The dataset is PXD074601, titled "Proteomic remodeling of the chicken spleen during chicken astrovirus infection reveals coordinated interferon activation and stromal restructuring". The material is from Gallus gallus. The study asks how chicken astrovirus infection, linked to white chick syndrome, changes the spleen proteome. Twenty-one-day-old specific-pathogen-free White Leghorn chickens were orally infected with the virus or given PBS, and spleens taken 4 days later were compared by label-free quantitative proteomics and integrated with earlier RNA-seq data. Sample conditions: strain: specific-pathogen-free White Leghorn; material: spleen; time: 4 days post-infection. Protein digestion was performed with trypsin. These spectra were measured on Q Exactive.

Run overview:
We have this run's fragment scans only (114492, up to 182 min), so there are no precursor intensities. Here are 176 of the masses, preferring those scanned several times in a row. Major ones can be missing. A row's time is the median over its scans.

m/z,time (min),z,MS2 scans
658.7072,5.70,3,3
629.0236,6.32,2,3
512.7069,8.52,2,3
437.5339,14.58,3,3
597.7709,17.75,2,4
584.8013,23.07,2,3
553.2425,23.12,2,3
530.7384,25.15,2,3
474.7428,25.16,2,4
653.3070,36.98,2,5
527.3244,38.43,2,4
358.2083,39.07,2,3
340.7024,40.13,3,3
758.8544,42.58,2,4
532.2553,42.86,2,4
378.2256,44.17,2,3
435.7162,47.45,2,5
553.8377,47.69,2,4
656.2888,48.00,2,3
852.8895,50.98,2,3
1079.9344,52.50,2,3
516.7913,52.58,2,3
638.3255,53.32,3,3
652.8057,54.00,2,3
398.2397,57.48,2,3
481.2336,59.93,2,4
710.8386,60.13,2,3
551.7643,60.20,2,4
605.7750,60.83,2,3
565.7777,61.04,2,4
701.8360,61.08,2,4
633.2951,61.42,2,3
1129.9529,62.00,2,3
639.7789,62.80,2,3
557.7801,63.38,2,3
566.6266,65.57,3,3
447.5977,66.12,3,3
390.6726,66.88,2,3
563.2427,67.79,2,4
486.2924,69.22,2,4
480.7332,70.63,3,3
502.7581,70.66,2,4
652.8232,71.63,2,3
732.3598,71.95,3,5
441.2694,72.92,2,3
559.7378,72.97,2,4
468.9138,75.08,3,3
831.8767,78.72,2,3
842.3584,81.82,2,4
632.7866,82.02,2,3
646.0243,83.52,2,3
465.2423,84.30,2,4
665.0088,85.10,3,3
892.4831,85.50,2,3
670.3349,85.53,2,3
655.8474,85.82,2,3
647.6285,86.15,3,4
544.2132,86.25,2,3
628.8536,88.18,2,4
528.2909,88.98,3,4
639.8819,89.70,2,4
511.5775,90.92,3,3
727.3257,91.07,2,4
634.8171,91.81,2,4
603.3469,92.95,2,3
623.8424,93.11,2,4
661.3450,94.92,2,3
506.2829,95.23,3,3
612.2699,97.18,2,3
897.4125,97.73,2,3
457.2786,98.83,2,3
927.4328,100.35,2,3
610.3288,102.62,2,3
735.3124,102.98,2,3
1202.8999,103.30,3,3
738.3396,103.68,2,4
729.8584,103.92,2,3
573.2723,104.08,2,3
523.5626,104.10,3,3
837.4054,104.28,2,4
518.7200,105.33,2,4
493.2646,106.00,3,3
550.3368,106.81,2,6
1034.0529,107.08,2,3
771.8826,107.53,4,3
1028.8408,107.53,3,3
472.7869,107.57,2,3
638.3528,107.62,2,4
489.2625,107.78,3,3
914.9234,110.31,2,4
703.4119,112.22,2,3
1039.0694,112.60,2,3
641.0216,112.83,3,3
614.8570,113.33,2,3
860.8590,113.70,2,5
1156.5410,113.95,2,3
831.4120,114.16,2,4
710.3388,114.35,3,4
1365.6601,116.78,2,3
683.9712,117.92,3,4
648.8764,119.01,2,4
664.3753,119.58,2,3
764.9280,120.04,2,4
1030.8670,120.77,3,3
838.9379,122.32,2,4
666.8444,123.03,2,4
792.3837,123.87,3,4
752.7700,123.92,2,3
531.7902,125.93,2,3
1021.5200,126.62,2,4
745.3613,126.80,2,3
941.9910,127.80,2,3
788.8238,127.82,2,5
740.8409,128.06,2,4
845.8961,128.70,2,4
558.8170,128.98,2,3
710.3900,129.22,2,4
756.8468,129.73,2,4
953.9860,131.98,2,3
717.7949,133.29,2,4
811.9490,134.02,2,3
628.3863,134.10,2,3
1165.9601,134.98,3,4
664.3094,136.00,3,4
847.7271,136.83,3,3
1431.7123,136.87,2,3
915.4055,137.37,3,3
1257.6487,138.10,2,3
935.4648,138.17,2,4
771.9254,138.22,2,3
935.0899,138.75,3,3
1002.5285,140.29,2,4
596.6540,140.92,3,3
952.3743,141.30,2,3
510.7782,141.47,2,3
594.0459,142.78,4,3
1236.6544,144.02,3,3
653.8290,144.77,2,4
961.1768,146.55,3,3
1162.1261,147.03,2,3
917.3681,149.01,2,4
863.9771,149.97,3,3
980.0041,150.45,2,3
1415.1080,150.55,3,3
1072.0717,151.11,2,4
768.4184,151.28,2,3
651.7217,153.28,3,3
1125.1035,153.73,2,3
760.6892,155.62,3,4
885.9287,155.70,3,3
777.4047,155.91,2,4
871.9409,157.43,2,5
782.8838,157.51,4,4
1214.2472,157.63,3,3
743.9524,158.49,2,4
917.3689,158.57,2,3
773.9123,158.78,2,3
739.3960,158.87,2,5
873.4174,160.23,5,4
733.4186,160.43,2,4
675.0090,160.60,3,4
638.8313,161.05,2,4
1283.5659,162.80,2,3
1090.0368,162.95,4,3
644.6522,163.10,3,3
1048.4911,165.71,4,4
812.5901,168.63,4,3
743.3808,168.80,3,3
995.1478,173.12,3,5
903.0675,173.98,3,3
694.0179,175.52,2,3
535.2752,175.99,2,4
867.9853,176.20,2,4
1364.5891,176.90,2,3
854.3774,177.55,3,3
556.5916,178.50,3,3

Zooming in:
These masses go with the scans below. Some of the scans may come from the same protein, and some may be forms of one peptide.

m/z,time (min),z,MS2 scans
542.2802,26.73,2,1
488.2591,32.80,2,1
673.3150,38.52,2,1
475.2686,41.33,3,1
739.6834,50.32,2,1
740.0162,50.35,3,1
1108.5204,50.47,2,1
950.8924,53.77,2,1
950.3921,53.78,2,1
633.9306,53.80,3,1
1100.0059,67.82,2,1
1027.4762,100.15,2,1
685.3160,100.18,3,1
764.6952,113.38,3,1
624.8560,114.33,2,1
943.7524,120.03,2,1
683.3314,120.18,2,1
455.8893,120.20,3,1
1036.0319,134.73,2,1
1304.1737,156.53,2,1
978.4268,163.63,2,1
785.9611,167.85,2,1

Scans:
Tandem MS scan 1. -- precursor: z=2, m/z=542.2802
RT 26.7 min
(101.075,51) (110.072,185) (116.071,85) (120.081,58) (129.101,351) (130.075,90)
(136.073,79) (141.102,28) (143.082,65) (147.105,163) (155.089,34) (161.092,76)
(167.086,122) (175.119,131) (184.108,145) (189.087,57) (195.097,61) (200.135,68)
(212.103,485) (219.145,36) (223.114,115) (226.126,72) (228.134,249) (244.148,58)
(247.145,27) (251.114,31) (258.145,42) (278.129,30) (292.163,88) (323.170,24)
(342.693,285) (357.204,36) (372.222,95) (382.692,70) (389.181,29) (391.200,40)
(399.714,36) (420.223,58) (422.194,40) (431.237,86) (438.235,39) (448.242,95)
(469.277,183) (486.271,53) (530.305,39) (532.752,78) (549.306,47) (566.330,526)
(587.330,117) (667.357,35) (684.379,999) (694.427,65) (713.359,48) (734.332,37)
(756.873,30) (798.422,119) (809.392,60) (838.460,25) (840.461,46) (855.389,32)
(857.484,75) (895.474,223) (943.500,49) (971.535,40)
Peak labels: 175.119 y1 +R, 431.237 y4 +NAA, 530.305 y5 +V, 587.330 y6 +G, 684.379 y7 +P, 342.693 y7²⁺, 798.422 y8 +N, 399.714 y8²⁺, 895.474 y9 +P, 448.242 y9²⁺, 189.087 b2 +ST, 667.357 y7-NH3, 391.200 y8-NH3²⁺, 161.092 a2, 258.145 a3
Rank 1: STPNPGVNAAR - high
Source protein: Serpin family F member 1 (SERPINF1, A0A8V1AK00)
Apparently also in the isolation window: LNYKPPPQK/2 at m/z 542.81, with 228.134 b2, 372.222 y3, 469.277 y4, 566.330 y5, 694.427 y6, 857.484 y7, 971.535 y8

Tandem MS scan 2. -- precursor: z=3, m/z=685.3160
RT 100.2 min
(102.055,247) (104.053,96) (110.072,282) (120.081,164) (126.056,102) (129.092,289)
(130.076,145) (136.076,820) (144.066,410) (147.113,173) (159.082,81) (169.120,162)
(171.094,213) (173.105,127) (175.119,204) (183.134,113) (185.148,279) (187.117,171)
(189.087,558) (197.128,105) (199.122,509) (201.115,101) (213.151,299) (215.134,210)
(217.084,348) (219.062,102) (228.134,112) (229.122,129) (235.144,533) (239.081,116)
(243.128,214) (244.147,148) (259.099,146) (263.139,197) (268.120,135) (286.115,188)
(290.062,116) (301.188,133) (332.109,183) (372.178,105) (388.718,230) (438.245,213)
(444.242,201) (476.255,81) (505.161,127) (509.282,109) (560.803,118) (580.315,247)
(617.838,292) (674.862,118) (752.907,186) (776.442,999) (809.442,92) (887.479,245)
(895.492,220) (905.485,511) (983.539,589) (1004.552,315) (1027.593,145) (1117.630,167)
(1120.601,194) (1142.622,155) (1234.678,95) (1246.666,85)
Peak labels: 147.113 y1 +K, 301.188 y3 +GP, 438.245 y4 +H, 509.282 y5 +A, 580.315 y6 +A, 776.442 y8 +PV, 388.718 y8²⁺, 905.485 y9 +E, 1004.552 y10 +V, 1117.630 y11 +L, 1246.666 y12 +E, 217.084 b2 +DT, 887.479 y9-H2O, 444.242 y9-H2O²⁺, 189.087 a2, 332.109 SED internal, 372.178 EEL internal, 505.161 EDME internal, 102.055 imm E, 104.053 imm M, 110.072 imm H
Rank 1: DTSEDMEELVEPVAAHGPK - high
Source protein: 26S proteasome non-ATPase regulatory subunit 1 (PSMD1, Q5F418)

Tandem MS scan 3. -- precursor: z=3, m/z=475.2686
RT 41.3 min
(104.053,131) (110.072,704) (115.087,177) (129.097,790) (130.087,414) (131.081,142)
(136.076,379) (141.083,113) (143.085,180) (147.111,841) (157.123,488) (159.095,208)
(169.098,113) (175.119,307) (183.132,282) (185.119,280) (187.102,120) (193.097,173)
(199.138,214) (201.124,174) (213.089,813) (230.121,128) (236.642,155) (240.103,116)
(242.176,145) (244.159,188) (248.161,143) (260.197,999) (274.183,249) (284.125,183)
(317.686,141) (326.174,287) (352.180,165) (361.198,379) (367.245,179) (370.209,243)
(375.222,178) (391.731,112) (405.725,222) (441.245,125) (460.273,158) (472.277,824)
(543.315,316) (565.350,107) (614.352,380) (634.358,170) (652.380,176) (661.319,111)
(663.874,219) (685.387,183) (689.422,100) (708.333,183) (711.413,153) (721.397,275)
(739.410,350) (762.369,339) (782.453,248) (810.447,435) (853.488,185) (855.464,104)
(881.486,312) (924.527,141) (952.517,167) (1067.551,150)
Peak labels: 147.111 y1 +K, 260.197 y2 +L, 375.222 y3 +D, 472.277 y4 +P, 236.642 y4²⁺, 543.315 y5 +A, 614.352 y6 +A, 685.387 y7 +A, 663.874 y13²⁺, 367.245 b3 +PLR, 565.350 b5 +PT, 652.380 b6 +S, 739.410 b7 +S, 370.209 b7²⁺, 810.447 b8 +A, 405.725 b8²⁺, 881.486 b9 +A, 441.245 b9²⁺, 952.517 b10 +A, 130.087 y1-NH3, 175.119 b3-H2O²⁺, 317.686 b6-H2O²⁺, 721.397 b7-H2O, 711.413 a7, 782.453 a8, 853.488 a9, 924.527 a10, 169.098 AP internal, 213.089 PD internal, 284.125 APD internal, 326.174 PDL internal
Rank 1: PLRPTSSAAAPDLK - fairly high
Source protein: Microtubule-associated protein (MAP4, A0A8V1A3F3)

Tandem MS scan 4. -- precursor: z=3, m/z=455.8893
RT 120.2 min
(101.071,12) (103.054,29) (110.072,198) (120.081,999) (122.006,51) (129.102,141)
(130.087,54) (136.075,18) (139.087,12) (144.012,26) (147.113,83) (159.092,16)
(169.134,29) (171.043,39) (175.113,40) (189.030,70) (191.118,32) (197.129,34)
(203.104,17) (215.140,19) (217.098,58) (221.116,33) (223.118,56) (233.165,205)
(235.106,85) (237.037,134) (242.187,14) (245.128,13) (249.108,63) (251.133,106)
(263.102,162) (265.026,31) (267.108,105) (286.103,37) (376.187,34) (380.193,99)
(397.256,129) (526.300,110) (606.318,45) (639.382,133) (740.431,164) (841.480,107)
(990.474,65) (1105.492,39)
Peak labels: 147.113 y1 +K, 397.256 y3 +HL, 526.300 y4 +E, 639.382 y5 +L, 740.431 y6 +T, 841.480 y7 +T, 990.474 y8 +C(mmts), 1105.492 y9 +D, 376.187 b3 +LFD, 129.102 y1-H2O, 130.087 y1-NH3, 242.187 y2-H2O, 233.165 a2, 197.129 TL-H2O internal, 203.104 TT internal, 215.140 TL internal, 235.106 FD-CO internal, 263.102 FD internal, 267.108 EH internal, 380.193 LEH internal, 110.072 imm H, 120.081 imm F
Rank 1: LFDC(mmts)TTLEHLK - high
Source protein: Eukaryotic translation initiation factor 3 subunit I (EIF3I, E1C6T8)

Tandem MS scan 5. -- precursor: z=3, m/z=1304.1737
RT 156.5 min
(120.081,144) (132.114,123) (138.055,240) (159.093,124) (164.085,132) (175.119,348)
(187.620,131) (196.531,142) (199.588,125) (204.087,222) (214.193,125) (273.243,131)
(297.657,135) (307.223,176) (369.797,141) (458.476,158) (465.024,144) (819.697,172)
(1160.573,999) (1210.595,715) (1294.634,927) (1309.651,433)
Peak labels: nothing assigned
Rank 1: no peptide assigned

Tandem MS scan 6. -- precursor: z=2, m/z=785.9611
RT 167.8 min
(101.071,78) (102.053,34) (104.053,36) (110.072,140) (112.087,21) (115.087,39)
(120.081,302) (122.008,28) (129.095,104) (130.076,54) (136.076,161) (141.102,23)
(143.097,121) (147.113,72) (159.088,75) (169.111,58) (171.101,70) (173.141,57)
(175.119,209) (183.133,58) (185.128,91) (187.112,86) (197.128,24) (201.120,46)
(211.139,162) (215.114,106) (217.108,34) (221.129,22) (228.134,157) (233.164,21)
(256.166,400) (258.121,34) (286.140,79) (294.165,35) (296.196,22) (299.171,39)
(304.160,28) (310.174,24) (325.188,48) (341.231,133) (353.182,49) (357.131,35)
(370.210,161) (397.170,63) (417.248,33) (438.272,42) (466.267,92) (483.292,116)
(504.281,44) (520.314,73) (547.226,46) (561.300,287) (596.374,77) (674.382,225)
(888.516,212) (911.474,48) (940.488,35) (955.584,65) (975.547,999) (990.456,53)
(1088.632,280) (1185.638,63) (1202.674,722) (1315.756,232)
Peak labels: 175.119 y1 +R, 304.160 y2 +E, 417.248 y3 +I, 504.281 y4 +S, 561.300 y5 +G, 674.382 y6 +L, 888.516 y8 +TL, 975.547 y9 +S, 1088.632 y10 +I, 1202.674 y11 +N, 1315.756 y12 +I, 256.166 b3 +AAI, 483.292 b5 +IN, 596.374 b6 +I, 1185.638 y11-NH3, 466.267 b5-NH3, 115.087 a2, 185.128 AI internal, 228.134 IN internal, 112.087 imm R-NH3
Rank 1: AAIINISTLLGSIER - high
Source protein: NADB-LER5 (NADB-LER5, A0A2Z5EM90)

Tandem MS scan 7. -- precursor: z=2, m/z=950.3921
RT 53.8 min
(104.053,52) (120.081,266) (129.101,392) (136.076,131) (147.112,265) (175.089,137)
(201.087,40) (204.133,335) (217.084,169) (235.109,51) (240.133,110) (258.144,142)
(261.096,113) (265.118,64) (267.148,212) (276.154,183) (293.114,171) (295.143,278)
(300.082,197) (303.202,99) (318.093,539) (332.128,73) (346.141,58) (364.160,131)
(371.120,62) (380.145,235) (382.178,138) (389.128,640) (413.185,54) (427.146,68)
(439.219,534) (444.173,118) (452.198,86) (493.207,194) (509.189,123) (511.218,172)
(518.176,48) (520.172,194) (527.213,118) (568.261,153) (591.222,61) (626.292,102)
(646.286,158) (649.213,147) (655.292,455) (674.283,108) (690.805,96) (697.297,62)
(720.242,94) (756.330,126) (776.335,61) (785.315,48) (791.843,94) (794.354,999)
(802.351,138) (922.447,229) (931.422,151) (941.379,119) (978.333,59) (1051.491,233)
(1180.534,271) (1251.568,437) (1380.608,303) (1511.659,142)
Peak labels: 147.112 y1 +K, 204.133 y2 +G, 303.202 y3 +V, 452.198 y4 +C(mmts), 697.297 y7 +GST, 794.354 y8 +P, 922.447 y9 +K, 1051.491 y10 +E, 1180.534 y11 +E, 1251.568 y12 +A, 626.292 y12²⁺, 1380.608 y13 +E, 690.805 y13²⁺, 1511.659 y14 +M, 756.330 y14²⁺, 791.843 y15²⁺ +A, 318.093 b3 +DSD, 389.128 b4 +A, 520.172 b5 +M, 649.213 b6 +E, 720.242 b7 +A, 978.333 b9 +EE, 674.283 b13²⁺, 129.101 y1-H2O, 776.335 y8-H2O, 300.082 b3-H2O, 371.120 b4-H2O, 941.379 prec-H2O²⁺, 201.087 EA internal, 240.133 EK-H2O internal, 258.144 EK internal, 332.128 AME internal, 591.222 PGSTC(mmts)V internal, 104.053 imm M
Rank 1: DSDAMEAEEKPGSTC(mmts)VGK - high
Source protein: 26S proteasome non-ATPase regulatory subunit 1 (PSMD1, Q5F418)

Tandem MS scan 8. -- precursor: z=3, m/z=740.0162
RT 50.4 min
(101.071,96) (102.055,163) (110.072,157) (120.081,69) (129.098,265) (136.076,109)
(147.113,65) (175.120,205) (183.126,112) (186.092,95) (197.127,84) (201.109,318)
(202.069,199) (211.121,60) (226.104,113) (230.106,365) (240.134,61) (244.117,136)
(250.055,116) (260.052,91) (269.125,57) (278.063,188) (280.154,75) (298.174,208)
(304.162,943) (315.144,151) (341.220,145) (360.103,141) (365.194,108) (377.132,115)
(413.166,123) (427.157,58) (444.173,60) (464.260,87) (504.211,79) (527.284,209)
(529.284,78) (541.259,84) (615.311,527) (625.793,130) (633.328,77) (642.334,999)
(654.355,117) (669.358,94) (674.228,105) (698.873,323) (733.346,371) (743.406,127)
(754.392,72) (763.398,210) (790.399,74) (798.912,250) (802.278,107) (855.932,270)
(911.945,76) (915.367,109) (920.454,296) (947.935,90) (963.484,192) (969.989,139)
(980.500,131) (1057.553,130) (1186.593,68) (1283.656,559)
Peak labels: 175.120 y1 +R, 304.162 y2 +E, 615.311 y5 +PVD, 743.406 y6 +K, 1057.553 y9 +GEK, 529.284 y9²⁺, 1186.593 y10 +E, 1283.656 y11 +P, 642.334 y11²⁺, 698.873 y12²⁺ +L, 763.398 y13²⁺ +E, 798.912 y14²⁺ +A, 855.932 y15²⁺ +N, 920.454 y16²⁺ +E, 969.989 y17²⁺ +V, 278.063 b2 +QC(mmts), 377.132 b3 +V, 633.328 y11-H2O²⁺, 754.392 y13-H2O²⁺, 790.399 y14-NH3²⁺, 911.945 y16-NH3²⁺, 260.052 b2-H2O, 360.103 b3-NH3, 674.228 b6-NH3, 802.278 b7-H2O, 915.367 b8-H2O, 947.935 b17-H2O²⁺, 101.071 a1, 733.346 prec-H2O³⁺, 197.127 PV internal, 413.166 PEGE internal, 444.173 ENAE internal, 541.259 PEGEK internal, 669.358 PEGEKK internal, 102.055 imm E
Rank 1: QC(mmts)VENAELPEGEKKPVDER isolated at M+2 - high
Source protein: 26S proteasome non-ATPase regulatory subunit 1 (PSMD1, Q5F418)

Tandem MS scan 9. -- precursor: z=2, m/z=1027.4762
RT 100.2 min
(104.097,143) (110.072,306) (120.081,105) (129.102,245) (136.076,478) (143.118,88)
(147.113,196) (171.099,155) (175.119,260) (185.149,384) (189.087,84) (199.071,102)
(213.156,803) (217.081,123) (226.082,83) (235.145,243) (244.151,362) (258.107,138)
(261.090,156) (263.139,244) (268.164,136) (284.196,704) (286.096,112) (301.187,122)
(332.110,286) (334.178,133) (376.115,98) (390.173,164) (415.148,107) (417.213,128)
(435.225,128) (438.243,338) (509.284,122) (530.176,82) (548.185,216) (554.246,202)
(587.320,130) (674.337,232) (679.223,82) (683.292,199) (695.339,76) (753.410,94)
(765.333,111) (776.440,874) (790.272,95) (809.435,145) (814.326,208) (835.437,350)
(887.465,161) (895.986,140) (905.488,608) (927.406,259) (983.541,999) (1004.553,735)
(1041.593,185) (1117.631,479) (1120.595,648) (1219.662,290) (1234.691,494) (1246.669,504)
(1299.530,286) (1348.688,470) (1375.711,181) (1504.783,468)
The same neutral mass as scan 2, in a different charge state and at about the same time. Recurring here: that scan's y3, y4, y5, y8, y9, y10, y11 and y12.
Peak labels: 147.113 y1 +K, 301.187 y3 +GP, 438.243 y4 +H, 509.284 y5 +A, 776.440 y8 +PVA, 905.488 y9 +E, 1004.553 y10 +V, 1117.631 y11 +L, 1246.669 y12 +E, 1375.711 y13 +E, 217.081 b2 +DT, 548.185 b5 +SED, 679.223 b6 +M, 129.102 y1-H2O, 887.465 y9-H2O, 199.071 b2-H2O, 415.148 b4-H2O, 530.176 b5-H2O, 189.087 a2, 268.164 PVA internal, 332.110 SED internal, 376.115 EDM internal, 110.072 imm H
Rank 1: DTSEDMEELVEPVAAHGPK - high
Source protein: 26S proteasome non-ATPase regulatory subunit 1 (PSMD1, Q5F418)
Apparently also in the isolation window: YVATLGVEVHPLVFHTNR/2 at m/z 1026.56, with 175.119 y1, 263.139 b2, 334.178 b3, 435.225 b4, 674.337 y5, 983.541 y8, 1120.595 y9, 1219.662 y10

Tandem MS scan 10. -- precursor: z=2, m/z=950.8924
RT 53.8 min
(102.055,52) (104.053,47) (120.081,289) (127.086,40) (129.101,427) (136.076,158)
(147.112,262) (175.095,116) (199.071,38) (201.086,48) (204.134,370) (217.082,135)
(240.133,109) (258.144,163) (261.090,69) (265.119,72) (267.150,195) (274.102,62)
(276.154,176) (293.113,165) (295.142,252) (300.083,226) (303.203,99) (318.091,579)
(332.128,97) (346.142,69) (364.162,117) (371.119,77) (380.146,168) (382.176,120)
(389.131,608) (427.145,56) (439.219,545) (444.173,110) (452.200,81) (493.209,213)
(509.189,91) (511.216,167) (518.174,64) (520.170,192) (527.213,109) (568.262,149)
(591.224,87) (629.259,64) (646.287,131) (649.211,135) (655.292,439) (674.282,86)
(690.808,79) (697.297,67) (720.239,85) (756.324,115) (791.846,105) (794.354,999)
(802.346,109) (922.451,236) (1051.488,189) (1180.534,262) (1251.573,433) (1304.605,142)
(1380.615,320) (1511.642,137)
Peak labels: 147.112 y1 +K, 204.134 y2 +G, 303.203 y3 +V, 452.200 y4 +C(mmts), 697.297 y7 +GST, 794.354 y8 +P, 922.451 y9 +K, 1051.488 y10 +E, 1180.534 y11 +E, 1251.573 y12 +A, 1380.615 y13 +E, 690.808 y13²⁺, 1511.642 y14 +M, 756.324 y14²⁺, 791.846 y15²⁺ +A, 318.091 b3 +DSD, 389.131 b4 +A, 520.170 b5 +M, 649.211 b6 +E, 720.239 b7 +A, 674.282 b13²⁺, 129.101 y1-H2O, 300.083 b3-H2O, 371.119 b4-H2O, 201.086 EA internal, 240.133 EK-H2O internal, 258.144 EK internal, 261.090 ME internal, 274.102 SDA internal, 332.128 AME internal, 591.224 PGSTC(mmts)V internal, 102.055 imm E, 104.053 imm M
Rank 1: DSDAMEAEEKPGSTC(mmts)VGK isolated at M+1 - high
Source protein: 26S proteasome non-ATPase regulatory subunit 1 (PSMD1, Q5F418)

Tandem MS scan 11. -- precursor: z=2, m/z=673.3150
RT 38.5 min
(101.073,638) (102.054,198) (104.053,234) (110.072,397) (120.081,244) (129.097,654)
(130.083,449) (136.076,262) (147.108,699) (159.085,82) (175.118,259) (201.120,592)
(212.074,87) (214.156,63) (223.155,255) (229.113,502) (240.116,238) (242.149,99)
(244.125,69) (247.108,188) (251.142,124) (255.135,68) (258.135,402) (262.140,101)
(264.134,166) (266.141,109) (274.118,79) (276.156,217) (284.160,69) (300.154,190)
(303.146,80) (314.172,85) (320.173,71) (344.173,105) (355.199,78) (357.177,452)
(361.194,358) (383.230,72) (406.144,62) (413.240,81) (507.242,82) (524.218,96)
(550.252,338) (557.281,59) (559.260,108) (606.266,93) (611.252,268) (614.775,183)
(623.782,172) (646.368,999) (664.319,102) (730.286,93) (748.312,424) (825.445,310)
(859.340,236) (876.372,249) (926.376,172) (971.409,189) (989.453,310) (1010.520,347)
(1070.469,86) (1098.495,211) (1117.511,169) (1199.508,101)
Peak labels: 276.156 y2 +EK, 524.218 y4 +C(mmts)V, 611.252 y5 +S, 748.312 y6 +H, 876.372 y7 +Q, 989.453 y8 +L, 1117.511 y9 +Q, 559.260 y9²⁺, 623.782 y10²⁺ +E, 357.177 b3 +VEQ, 971.409 b8, 1070.469 b9 +V, 1199.508 b10 +E, 859.340 y7-NH3, 550.252 y9-H2O²⁺, 614.775 y10-H2O²⁺, 102.054 imm E, 110.072 imm H
Rank 1: VEQLQHSC(mmts)VEK - high
Source protein: Voltage-gated hydrogen channel 1 (HVCN1, Q5F4C0)

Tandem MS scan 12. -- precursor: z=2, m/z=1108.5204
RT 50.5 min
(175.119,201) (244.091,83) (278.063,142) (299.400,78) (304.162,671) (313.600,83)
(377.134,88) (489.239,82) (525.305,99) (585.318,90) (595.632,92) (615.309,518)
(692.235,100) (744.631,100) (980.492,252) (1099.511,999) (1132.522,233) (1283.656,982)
Peak labels: 175.119 y1 +R, 304.162 y2 +E, 615.309 y5 +PVD, 1283.656 y11, 278.063 b2 +QC(mmts), 377.134 b3 +V, 1099.511 prec-H2O²⁺, 244.091 EN internal
Rank 1: QC(mmts)VENAELPEGEKKPVDER - fairly high
Source protein: 26S proteasome non-ATPase regulatory subunit 1 (PSMD1, Q5F418)

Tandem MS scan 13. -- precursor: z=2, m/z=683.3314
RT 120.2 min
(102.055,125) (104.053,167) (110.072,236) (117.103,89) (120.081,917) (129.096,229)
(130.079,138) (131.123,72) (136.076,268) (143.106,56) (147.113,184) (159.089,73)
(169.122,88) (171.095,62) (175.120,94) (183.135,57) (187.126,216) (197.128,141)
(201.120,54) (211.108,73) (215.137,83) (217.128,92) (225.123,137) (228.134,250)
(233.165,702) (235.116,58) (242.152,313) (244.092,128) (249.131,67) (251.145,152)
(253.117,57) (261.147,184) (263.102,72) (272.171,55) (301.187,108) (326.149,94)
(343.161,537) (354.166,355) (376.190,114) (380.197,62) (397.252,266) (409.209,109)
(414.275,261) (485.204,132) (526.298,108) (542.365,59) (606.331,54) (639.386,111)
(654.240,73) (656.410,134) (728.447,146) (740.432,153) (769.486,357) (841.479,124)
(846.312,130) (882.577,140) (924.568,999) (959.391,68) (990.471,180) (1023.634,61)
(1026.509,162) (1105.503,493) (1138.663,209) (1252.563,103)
The same neutral mass as scan 4, at another charge and at about the same time. Recurring here: that scan's y1, y3, y4, y5, y6, y7, y8 and y9.
Peak labels: 147.113 y1 +K, 397.252 y3 +HL, 526.298 y4 +E, 639.386 y5 +L, 740.432 y6 +T, 841.479 y7 +T, 990.471 y8 +C(mmts), 1105.503 y9 +D, 1252.563 y10 +F, 376.190 b3 +LFD, 233.165 a2, 102.055 imm E, 110.072 imm H, 120.081 imm F
Rank 1: LFDC(mmts)TTLEHLK - high
Source protein: Eukaryotic translation initiation factor 3 subunit I (EIF3I, E1C6T8)

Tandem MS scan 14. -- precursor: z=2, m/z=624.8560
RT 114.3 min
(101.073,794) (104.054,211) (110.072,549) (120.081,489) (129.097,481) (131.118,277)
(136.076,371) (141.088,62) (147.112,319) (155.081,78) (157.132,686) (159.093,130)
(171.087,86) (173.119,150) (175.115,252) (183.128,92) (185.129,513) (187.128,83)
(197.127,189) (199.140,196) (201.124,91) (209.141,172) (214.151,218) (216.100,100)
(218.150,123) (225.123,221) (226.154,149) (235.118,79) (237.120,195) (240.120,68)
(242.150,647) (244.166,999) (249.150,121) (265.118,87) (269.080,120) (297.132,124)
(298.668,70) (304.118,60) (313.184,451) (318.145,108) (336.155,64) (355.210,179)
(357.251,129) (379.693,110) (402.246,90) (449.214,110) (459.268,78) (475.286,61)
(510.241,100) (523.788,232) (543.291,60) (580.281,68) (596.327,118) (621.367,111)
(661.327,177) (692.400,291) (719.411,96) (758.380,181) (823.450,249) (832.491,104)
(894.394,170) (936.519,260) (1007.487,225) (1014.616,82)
Peak labels: 147.112 y1 +K, 244.166 y2 +P, 357.251 y3 +L, 621.367 y5 +TY, 692.400 y6 +A, 823.450 y7 +M, 936.519 y8 +L, 185.129 b2 +AL, 313.184 b3 +Q, 226.154 y2-H2O, 523.788 y9-H2O²⁺, 157.132 a2, 318.145 ATY-H2O internal, 336.155 ATY internal, 101.073 imm Q, 104.054 imm M, 136.076 imm Y
Rank 1: ALQLMATYLPK - high
Source protein: 26S proteasome non-ATPase regulatory subunit 1 (PSMD1, Q5F418)

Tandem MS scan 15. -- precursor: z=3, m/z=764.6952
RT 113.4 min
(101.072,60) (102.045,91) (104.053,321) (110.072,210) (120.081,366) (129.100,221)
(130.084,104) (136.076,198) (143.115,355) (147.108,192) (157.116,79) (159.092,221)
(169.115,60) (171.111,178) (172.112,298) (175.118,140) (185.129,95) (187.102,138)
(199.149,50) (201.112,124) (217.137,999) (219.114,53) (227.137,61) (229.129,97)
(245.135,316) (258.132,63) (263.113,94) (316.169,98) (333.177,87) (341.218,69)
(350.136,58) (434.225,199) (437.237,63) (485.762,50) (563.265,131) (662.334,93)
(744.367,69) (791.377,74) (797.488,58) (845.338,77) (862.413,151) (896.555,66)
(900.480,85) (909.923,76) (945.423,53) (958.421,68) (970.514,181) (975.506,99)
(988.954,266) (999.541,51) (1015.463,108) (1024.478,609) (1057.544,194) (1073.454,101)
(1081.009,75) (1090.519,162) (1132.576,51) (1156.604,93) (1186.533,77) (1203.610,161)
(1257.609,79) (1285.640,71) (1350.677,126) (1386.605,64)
Peak labels: 333.177 y3 +GEK, 434.225 y4 +T, 563.265 y5 +E, 662.334 y6 +V, 791.377 y7 +E, 862.413 y8 +A, 975.506 y9 +I, 1090.519 y10 +D, 1203.610 y11 +I, 1350.677 y12 +F, 744.367 y13²⁺ +H, 909.923 y16²⁺ +SED, 988.954 y18²⁺ +SA, 1024.478 y19²⁺ +A, 1081.009 y20²⁺ +L, 245.135 b2 +ML, 316.169 b3 +A, 130.084 y1-NH3, 1015.463 y19-H2O²⁺, 217.137 a2, 185.129 LA internal, 104.053 imm M, 110.072 imm H, 120.081 imm F
Rank 1: MLASASEDHFIDIAEVETGEK - high
Source protein: THO complex subunit 3 (RCJMB04_30f6, Q5ZI48)

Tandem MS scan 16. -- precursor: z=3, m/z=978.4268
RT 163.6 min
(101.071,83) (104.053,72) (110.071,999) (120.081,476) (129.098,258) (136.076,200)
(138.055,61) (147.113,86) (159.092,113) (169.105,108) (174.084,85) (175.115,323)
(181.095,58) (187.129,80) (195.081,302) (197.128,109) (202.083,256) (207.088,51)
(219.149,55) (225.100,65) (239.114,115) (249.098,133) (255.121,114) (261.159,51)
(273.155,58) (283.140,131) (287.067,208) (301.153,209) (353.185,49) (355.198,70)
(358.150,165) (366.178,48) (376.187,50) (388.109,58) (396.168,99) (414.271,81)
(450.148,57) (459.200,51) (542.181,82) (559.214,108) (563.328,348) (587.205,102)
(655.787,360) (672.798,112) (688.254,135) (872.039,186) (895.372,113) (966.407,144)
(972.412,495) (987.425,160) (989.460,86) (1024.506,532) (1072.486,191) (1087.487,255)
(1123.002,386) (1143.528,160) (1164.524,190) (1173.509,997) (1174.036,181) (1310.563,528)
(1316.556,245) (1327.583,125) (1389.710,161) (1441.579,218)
Peak labels: 563.328 y4, 1024.506 y9, 1173.509 y10 +C(mmts), 1310.563 y11 +H, 655.787 y11²⁺, 1441.579 y12 +M, 895.372 y15²⁺ +NSF, 987.425 y17²⁺ +IA, 1087.487 y19²⁺ +TV, 1123.002 y20²⁺ +A, 1316.556 y23²⁺ +C(mmts)HT, 202.083 b2 +NS, 301.153 b3 +V, 450.148 b4 +C(mmts), 587.205 b5 +H, 688.254 b6 +T, 1072.486 b10, 1143.528 b11 +A, 672.798 b13²⁺ +NS, 1164.524 y21-H2O²⁺, 283.140 b3-H2O, 1327.583 b13-NH3, 174.084 a2, 273.155 a3, 559.214 a5, 972.412 prec-NH3³⁺, 239.114 HT internal, 261.159 FL internal, 388.109 C(mmts)HT internal, 101.071 imm Q, 104.053 imm M, 110.071 imm H, 120.081 imm F
Rank 1: NSVC(mmts)HTATVIANSFMHC(mmts)GTTSDQFLR isolated at M+1 - high
Source protein: 26S proteasome non-ATPase regulatory subunit 1 (PSMD1, Q5F418)

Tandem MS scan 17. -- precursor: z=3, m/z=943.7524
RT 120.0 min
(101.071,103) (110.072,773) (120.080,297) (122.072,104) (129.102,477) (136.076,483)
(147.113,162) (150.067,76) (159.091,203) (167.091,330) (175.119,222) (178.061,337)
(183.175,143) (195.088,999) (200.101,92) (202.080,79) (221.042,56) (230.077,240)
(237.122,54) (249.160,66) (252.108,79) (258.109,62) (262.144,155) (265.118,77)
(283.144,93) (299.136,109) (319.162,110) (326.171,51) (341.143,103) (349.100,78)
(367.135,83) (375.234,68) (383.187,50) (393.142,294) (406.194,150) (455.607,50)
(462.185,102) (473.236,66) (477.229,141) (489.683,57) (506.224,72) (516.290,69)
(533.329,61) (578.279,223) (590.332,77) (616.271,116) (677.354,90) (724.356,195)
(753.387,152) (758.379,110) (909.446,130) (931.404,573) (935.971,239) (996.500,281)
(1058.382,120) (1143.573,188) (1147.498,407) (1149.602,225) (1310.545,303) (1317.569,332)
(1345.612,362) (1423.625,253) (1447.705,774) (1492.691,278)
Peak labels: 147.113 y1 +K, 262.144 y2 +D, 319.162 y3 +G, 406.194 y4 +S, 477.229 y5 +A, 578.279 y6 +T, 677.354 y7 +V, 1447.705 y14, 724.356 y14²⁺, 1317.569 y24²⁺, 195.088 b2 +GH, 252.108 b3 +G, 367.135 b4 +D, 129.102 y1-H2O, 167.091 a2, 202.080 SN internal, 299.136 PSN internal, 326.171 PDL internal, 473.236 PDLF internal, 101.071 imm Q, 110.072 imm H, 120.080 imm F, 159.091 imm W
Rank 1: GHGDSVDQLC(mmts)WHPSNPDLFVTASGDK isolated at M+1 - fairly high
Source protein: THO complex subunit 3 (RCJMB04_30f6, Q5ZI48)

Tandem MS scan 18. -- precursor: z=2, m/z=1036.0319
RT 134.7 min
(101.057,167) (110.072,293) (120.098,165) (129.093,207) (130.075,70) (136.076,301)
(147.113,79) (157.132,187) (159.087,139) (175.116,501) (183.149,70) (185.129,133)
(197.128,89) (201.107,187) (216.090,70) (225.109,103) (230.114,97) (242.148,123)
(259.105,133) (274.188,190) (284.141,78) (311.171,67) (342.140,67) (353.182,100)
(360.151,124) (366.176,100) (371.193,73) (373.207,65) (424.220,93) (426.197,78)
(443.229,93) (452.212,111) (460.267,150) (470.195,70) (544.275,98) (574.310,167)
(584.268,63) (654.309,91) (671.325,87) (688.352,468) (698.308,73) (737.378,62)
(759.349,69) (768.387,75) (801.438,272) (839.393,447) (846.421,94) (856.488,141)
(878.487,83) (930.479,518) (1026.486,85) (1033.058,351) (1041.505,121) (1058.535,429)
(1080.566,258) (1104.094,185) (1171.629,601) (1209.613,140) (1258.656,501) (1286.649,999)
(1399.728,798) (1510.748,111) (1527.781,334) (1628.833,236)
Peak labels: 175.116 y1 +R, 274.188 y2 +V, 460.267 y3 +W, 574.310 y4 +N, 688.352 y5 +N, 801.438 y6 +I, 930.479 y7 +E, 1058.535 y8 +Q, 1171.629 y9 +L, 1286.649 y10 +D, 1399.728 y11 +L, 1527.781 y12 +Q, 1628.833 y13 +T, 185.129 b2 +AL, 443.229 b5 +SGN, 544.275 b6 +T, 671.325 y5-NH3, 1041.505 y8-NH3, 1510.748 y12-NH3, 311.171 b4-H2O, 426.197 b5-NH3, 768.387 b8-NH3, 157.132 a2, 230.114 TQ internal, 242.148 QL internal, 259.105 SGN internal, 353.182 LQE-H2O internal, 360.151 SGNT internal, 371.193 LQE internal
Rank 1: ALSGNTQLDLQEINNWVR - high
Source protein: Serpin family F member 1 (SERPINF1, A0A8V1AK00)

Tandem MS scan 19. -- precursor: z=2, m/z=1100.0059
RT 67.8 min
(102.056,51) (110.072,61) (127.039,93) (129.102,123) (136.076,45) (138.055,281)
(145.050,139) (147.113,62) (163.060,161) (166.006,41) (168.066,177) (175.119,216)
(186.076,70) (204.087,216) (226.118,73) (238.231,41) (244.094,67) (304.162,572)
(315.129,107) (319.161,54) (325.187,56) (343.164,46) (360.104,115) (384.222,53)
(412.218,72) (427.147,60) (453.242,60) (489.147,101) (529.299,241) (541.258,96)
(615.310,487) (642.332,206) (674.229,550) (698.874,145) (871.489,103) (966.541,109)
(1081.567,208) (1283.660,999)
Compared with scan 12, the neutral mass is about 17.03 Da lighter. Recurring here: that scan's y1, y2, y5 and y11. Shifted by that mass: scan 12's b3 to 360.104.
Peak labels: 175.119 y1 +R, 304.162 y2 +E, 615.310 y5 +PVD, 1283.660 y11, 642.332 y11²⁺, 698.874 y12²⁺ +L, 360.104 b3 +(pyro)-QC(mmts)V, 489.147 b4 +E, 674.229 b6 +NA, 244.094 EN internal, 315.129 ENA internal, 541.258 PEGEK internal, 102.056 imm E
Rank 1: (pyro)-QC(mmts)VENAELPEGEKKPVDER - high
Source protein: 26S proteasome non-ATPase regulatory subunit 1 (PSMD1, Q5F418)

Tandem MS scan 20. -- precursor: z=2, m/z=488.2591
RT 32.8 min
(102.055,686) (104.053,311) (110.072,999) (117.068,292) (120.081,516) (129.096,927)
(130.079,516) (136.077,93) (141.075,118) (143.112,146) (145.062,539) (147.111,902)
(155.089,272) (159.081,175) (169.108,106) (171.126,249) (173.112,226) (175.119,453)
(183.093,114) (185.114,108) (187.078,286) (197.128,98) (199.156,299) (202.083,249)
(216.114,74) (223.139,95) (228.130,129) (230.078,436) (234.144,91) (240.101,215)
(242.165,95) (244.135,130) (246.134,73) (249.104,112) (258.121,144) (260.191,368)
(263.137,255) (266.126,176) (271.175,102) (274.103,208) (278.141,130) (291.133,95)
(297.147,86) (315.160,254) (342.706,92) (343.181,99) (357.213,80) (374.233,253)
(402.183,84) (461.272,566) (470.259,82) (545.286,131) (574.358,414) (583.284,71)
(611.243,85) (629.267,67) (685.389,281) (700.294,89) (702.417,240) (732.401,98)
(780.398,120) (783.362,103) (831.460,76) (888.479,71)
Peak labels: 147.111 y1 +K, 374.233 y3 +NI, 461.272 y4 +S, 574.358 y5 +L, 702.417 y6 +Q, 831.460 y7 +E, 888.479 y8 +G, 145.062 b2 +SG, 274.103 b3 +E, 357.213 y3-NH3, 685.389 y6-NH3, 342.706 y6-H2O²⁺, 117.068 a2, 102.055 imm E
Rank 1: SGEQLSNIK - high
Source protein: Eukaryotic translation initiation factor 3 subunit I (EIF3I, E1C6T8)

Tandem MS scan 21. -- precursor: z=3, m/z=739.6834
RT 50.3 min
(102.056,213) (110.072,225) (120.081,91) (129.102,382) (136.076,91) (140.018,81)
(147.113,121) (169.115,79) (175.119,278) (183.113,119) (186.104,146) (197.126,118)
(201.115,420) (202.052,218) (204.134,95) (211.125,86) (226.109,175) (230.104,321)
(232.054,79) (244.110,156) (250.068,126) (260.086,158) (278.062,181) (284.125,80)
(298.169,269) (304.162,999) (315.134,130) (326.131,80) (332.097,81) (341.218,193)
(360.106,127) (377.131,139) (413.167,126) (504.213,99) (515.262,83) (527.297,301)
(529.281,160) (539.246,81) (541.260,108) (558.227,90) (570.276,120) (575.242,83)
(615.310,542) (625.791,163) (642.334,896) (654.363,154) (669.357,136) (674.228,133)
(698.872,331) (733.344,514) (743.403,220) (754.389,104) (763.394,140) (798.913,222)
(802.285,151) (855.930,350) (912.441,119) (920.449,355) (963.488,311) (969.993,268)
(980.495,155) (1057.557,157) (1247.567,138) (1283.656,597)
Peak labels: 175.119 y1 +R, 304.162 y2 +E, 615.310 y5 +PVD, 743.403 y6 +K, 1057.557 y9 +GEK, 529.281 y9²⁺, 1283.656 y11 +PE, 642.334 y11²⁺, 698.872 y12²⁺ +L, 763.394 y13²⁺ +E, 798.913 y14²⁺ +A, 855.930 y15²⁺ +N, 920.449 y16²⁺ +E, 969.993 y17²⁺ +V, 278.062 b2 +QC(mmts), 377.131 b3 +V, 754.389 y13-H2O²⁺, 360.106 b3-NH3, 674.228 b6-NH3, 802.285 b7-H2O, 250.068 a2, 733.344 prec-H2O³⁺, 197.126 PV internal, 284.125 PEG internal, 413.167 PEGE internal, 541.260 PEGEK internal, 669.357 PEGEKK internal, 102.056 imm E
Rank 1: QC(mmts)VENAELPEGEKKPVDER isolated at M+1 - high
Source protein: 26S proteasome non-ATPase regulatory subunit 1 (PSMD1, Q5F418)

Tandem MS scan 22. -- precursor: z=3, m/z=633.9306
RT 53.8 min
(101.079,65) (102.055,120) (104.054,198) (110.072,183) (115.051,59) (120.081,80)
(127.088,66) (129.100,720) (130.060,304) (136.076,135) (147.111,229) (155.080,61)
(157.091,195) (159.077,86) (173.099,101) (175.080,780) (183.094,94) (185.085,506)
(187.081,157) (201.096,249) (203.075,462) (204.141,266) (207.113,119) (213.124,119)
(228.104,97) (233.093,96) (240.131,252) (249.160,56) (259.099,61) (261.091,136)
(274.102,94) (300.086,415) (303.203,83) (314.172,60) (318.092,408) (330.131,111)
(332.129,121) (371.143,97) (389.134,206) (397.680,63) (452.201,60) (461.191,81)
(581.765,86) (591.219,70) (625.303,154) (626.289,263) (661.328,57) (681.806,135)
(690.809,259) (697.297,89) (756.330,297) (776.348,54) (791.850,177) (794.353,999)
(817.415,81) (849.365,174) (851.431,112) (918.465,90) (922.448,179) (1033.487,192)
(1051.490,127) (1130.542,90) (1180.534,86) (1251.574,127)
Same neutral mass as scan 7, at another charge and at about the same time. Shared peaks include scan 7's y9, y10, y11, y12, y12²⁺, y13²⁺, y14²⁺ and y15²⁺.
Peak labels: 147.111 y1 +K, 303.203 y3 +VG, 452.201 y4 +C(mmts), 697.297 y7 +GST, 794.353 y8 +P, 397.680 y8²⁺, 922.448 y9 +K, 1051.490 y10 +E, 1180.534 y11 +E, 1251.574 y12 +A, 626.289 y12²⁺, 690.809 y13²⁺ +E, 756.330 y14²⁺ +M, 791.850 y15²⁺ +A, 849.365 y16²⁺ +D, 318.092 b3 +DSD, 389.134 b4 +A, 776.348 y8-H2O, 1033.487 y10-H2O, 581.765 y11-H2O²⁺, 681.806 y13-H2O²⁺, 300.086 b3-H2O, 127.088 PG-CO internal, 155.080 PG internal, 233.093 ME-CO internal, 261.091 ME internal, 274.102 SDA internal, 330.131 EAE internal, 332.129 AME internal, 102.055 imm E, 104.054 imm M
Rank 1: DSDAMEAEEKPGSTC(mmts)VGK - high
Source protein: 26S proteasome non-ATPase regulatory subunit 1 (PSMD1, Q5F418)

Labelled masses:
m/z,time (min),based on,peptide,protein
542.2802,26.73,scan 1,STPNPGVNAAR,SERPINF1
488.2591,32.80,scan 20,SGEQLSNIK,EIF3I
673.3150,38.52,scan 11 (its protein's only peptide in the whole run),VEQLQHSC(mmts)VEK,HVCN1 (rests on one peptide)
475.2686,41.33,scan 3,PLRPTSSAAAPDLK,MAP4
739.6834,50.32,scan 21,QC(mmts)VENAELPEGEKKPVDER isolated at M+1,PSMD1
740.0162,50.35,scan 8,QC(mmts)VENAELPEGEKKPVDER isolated at M+2,PSMD1
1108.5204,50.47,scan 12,QC(mmts)VENAELPEGEKKPVDER,PSMD1
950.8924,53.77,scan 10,DSDAMEAEEKPGSTC(mmts)VGK isolated at M+1,PSMD1
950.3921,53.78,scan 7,DSDAMEAEEKPGSTC(mmts)VGK,PSMD1
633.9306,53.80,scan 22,DSDAMEAEEKPGSTC(mmts)VGK,PSMD1
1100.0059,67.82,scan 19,(pyro)-QC(mmts)VENAELPEGEKKPVDER,PSMD1
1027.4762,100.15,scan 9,DTSEDMEELVEPVAAHGPK,PSMD1
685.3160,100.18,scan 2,DTSEDMEELVEPVAAHGPK,PSMD1
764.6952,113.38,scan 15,MLASASEDHFIDIAEVETGEK,THO complex subunit 3 (Q5ZI48)
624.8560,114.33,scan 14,ALQLMATYLPK,PSMD1
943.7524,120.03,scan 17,GHGDSVDQLC(mmts)WHPSNPDLFVTASGDK isolated at M+1,THO complex subunit 3 (Q5ZI48)
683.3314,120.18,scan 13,LFDC(mmts)TTLEHLK,EIF3I
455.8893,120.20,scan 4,LFDC(mmts)TTLEHLK,EIF3I
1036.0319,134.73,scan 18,ALSGNTQLDLQEINNWVR,SERPINF1
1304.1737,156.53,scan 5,not assigned,-
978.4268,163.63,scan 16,NSVC(mmts)HTATVIANSFMHC(mmts)GTTSDQFLR isolated at M+1,PSMD1
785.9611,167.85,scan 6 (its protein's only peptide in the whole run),AAIINISTLLGSIER,NADB-LER5 (rests on one peptide)

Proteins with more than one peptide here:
- Scans 1 and 18: 2 peptides of Serpin family F member 1 (SERPINF1, A0A8V1AK00). These scans cover residues 198-215 and 401-411 of its 448 residues.
- Scans 2, 7, 8, 9, 10, 12, 14, 16, 19, 21 and 22: 5 peptides of 26S proteasome non-ATPase regulatory subunit 1 (PSMD1, Q5F418). These scans cover residues 111-129, 293-310, 362-387, 419-429 and 918-936 of its 955 residues.
- Scans 4, 13 and 20: 2 peptides of Eukaryotic translation initiation factor 3 subunit I (EIF3I, E1C6T8). These scans cover residues 177-185 and 214-224 of its 325 residues.
- Scans 15 and 17: 2 peptides of THO complex subunit 3 (RCJMB04_30f6, Q5ZI48). These scans cover residues 69-94 and 252-272 of its 382 residues.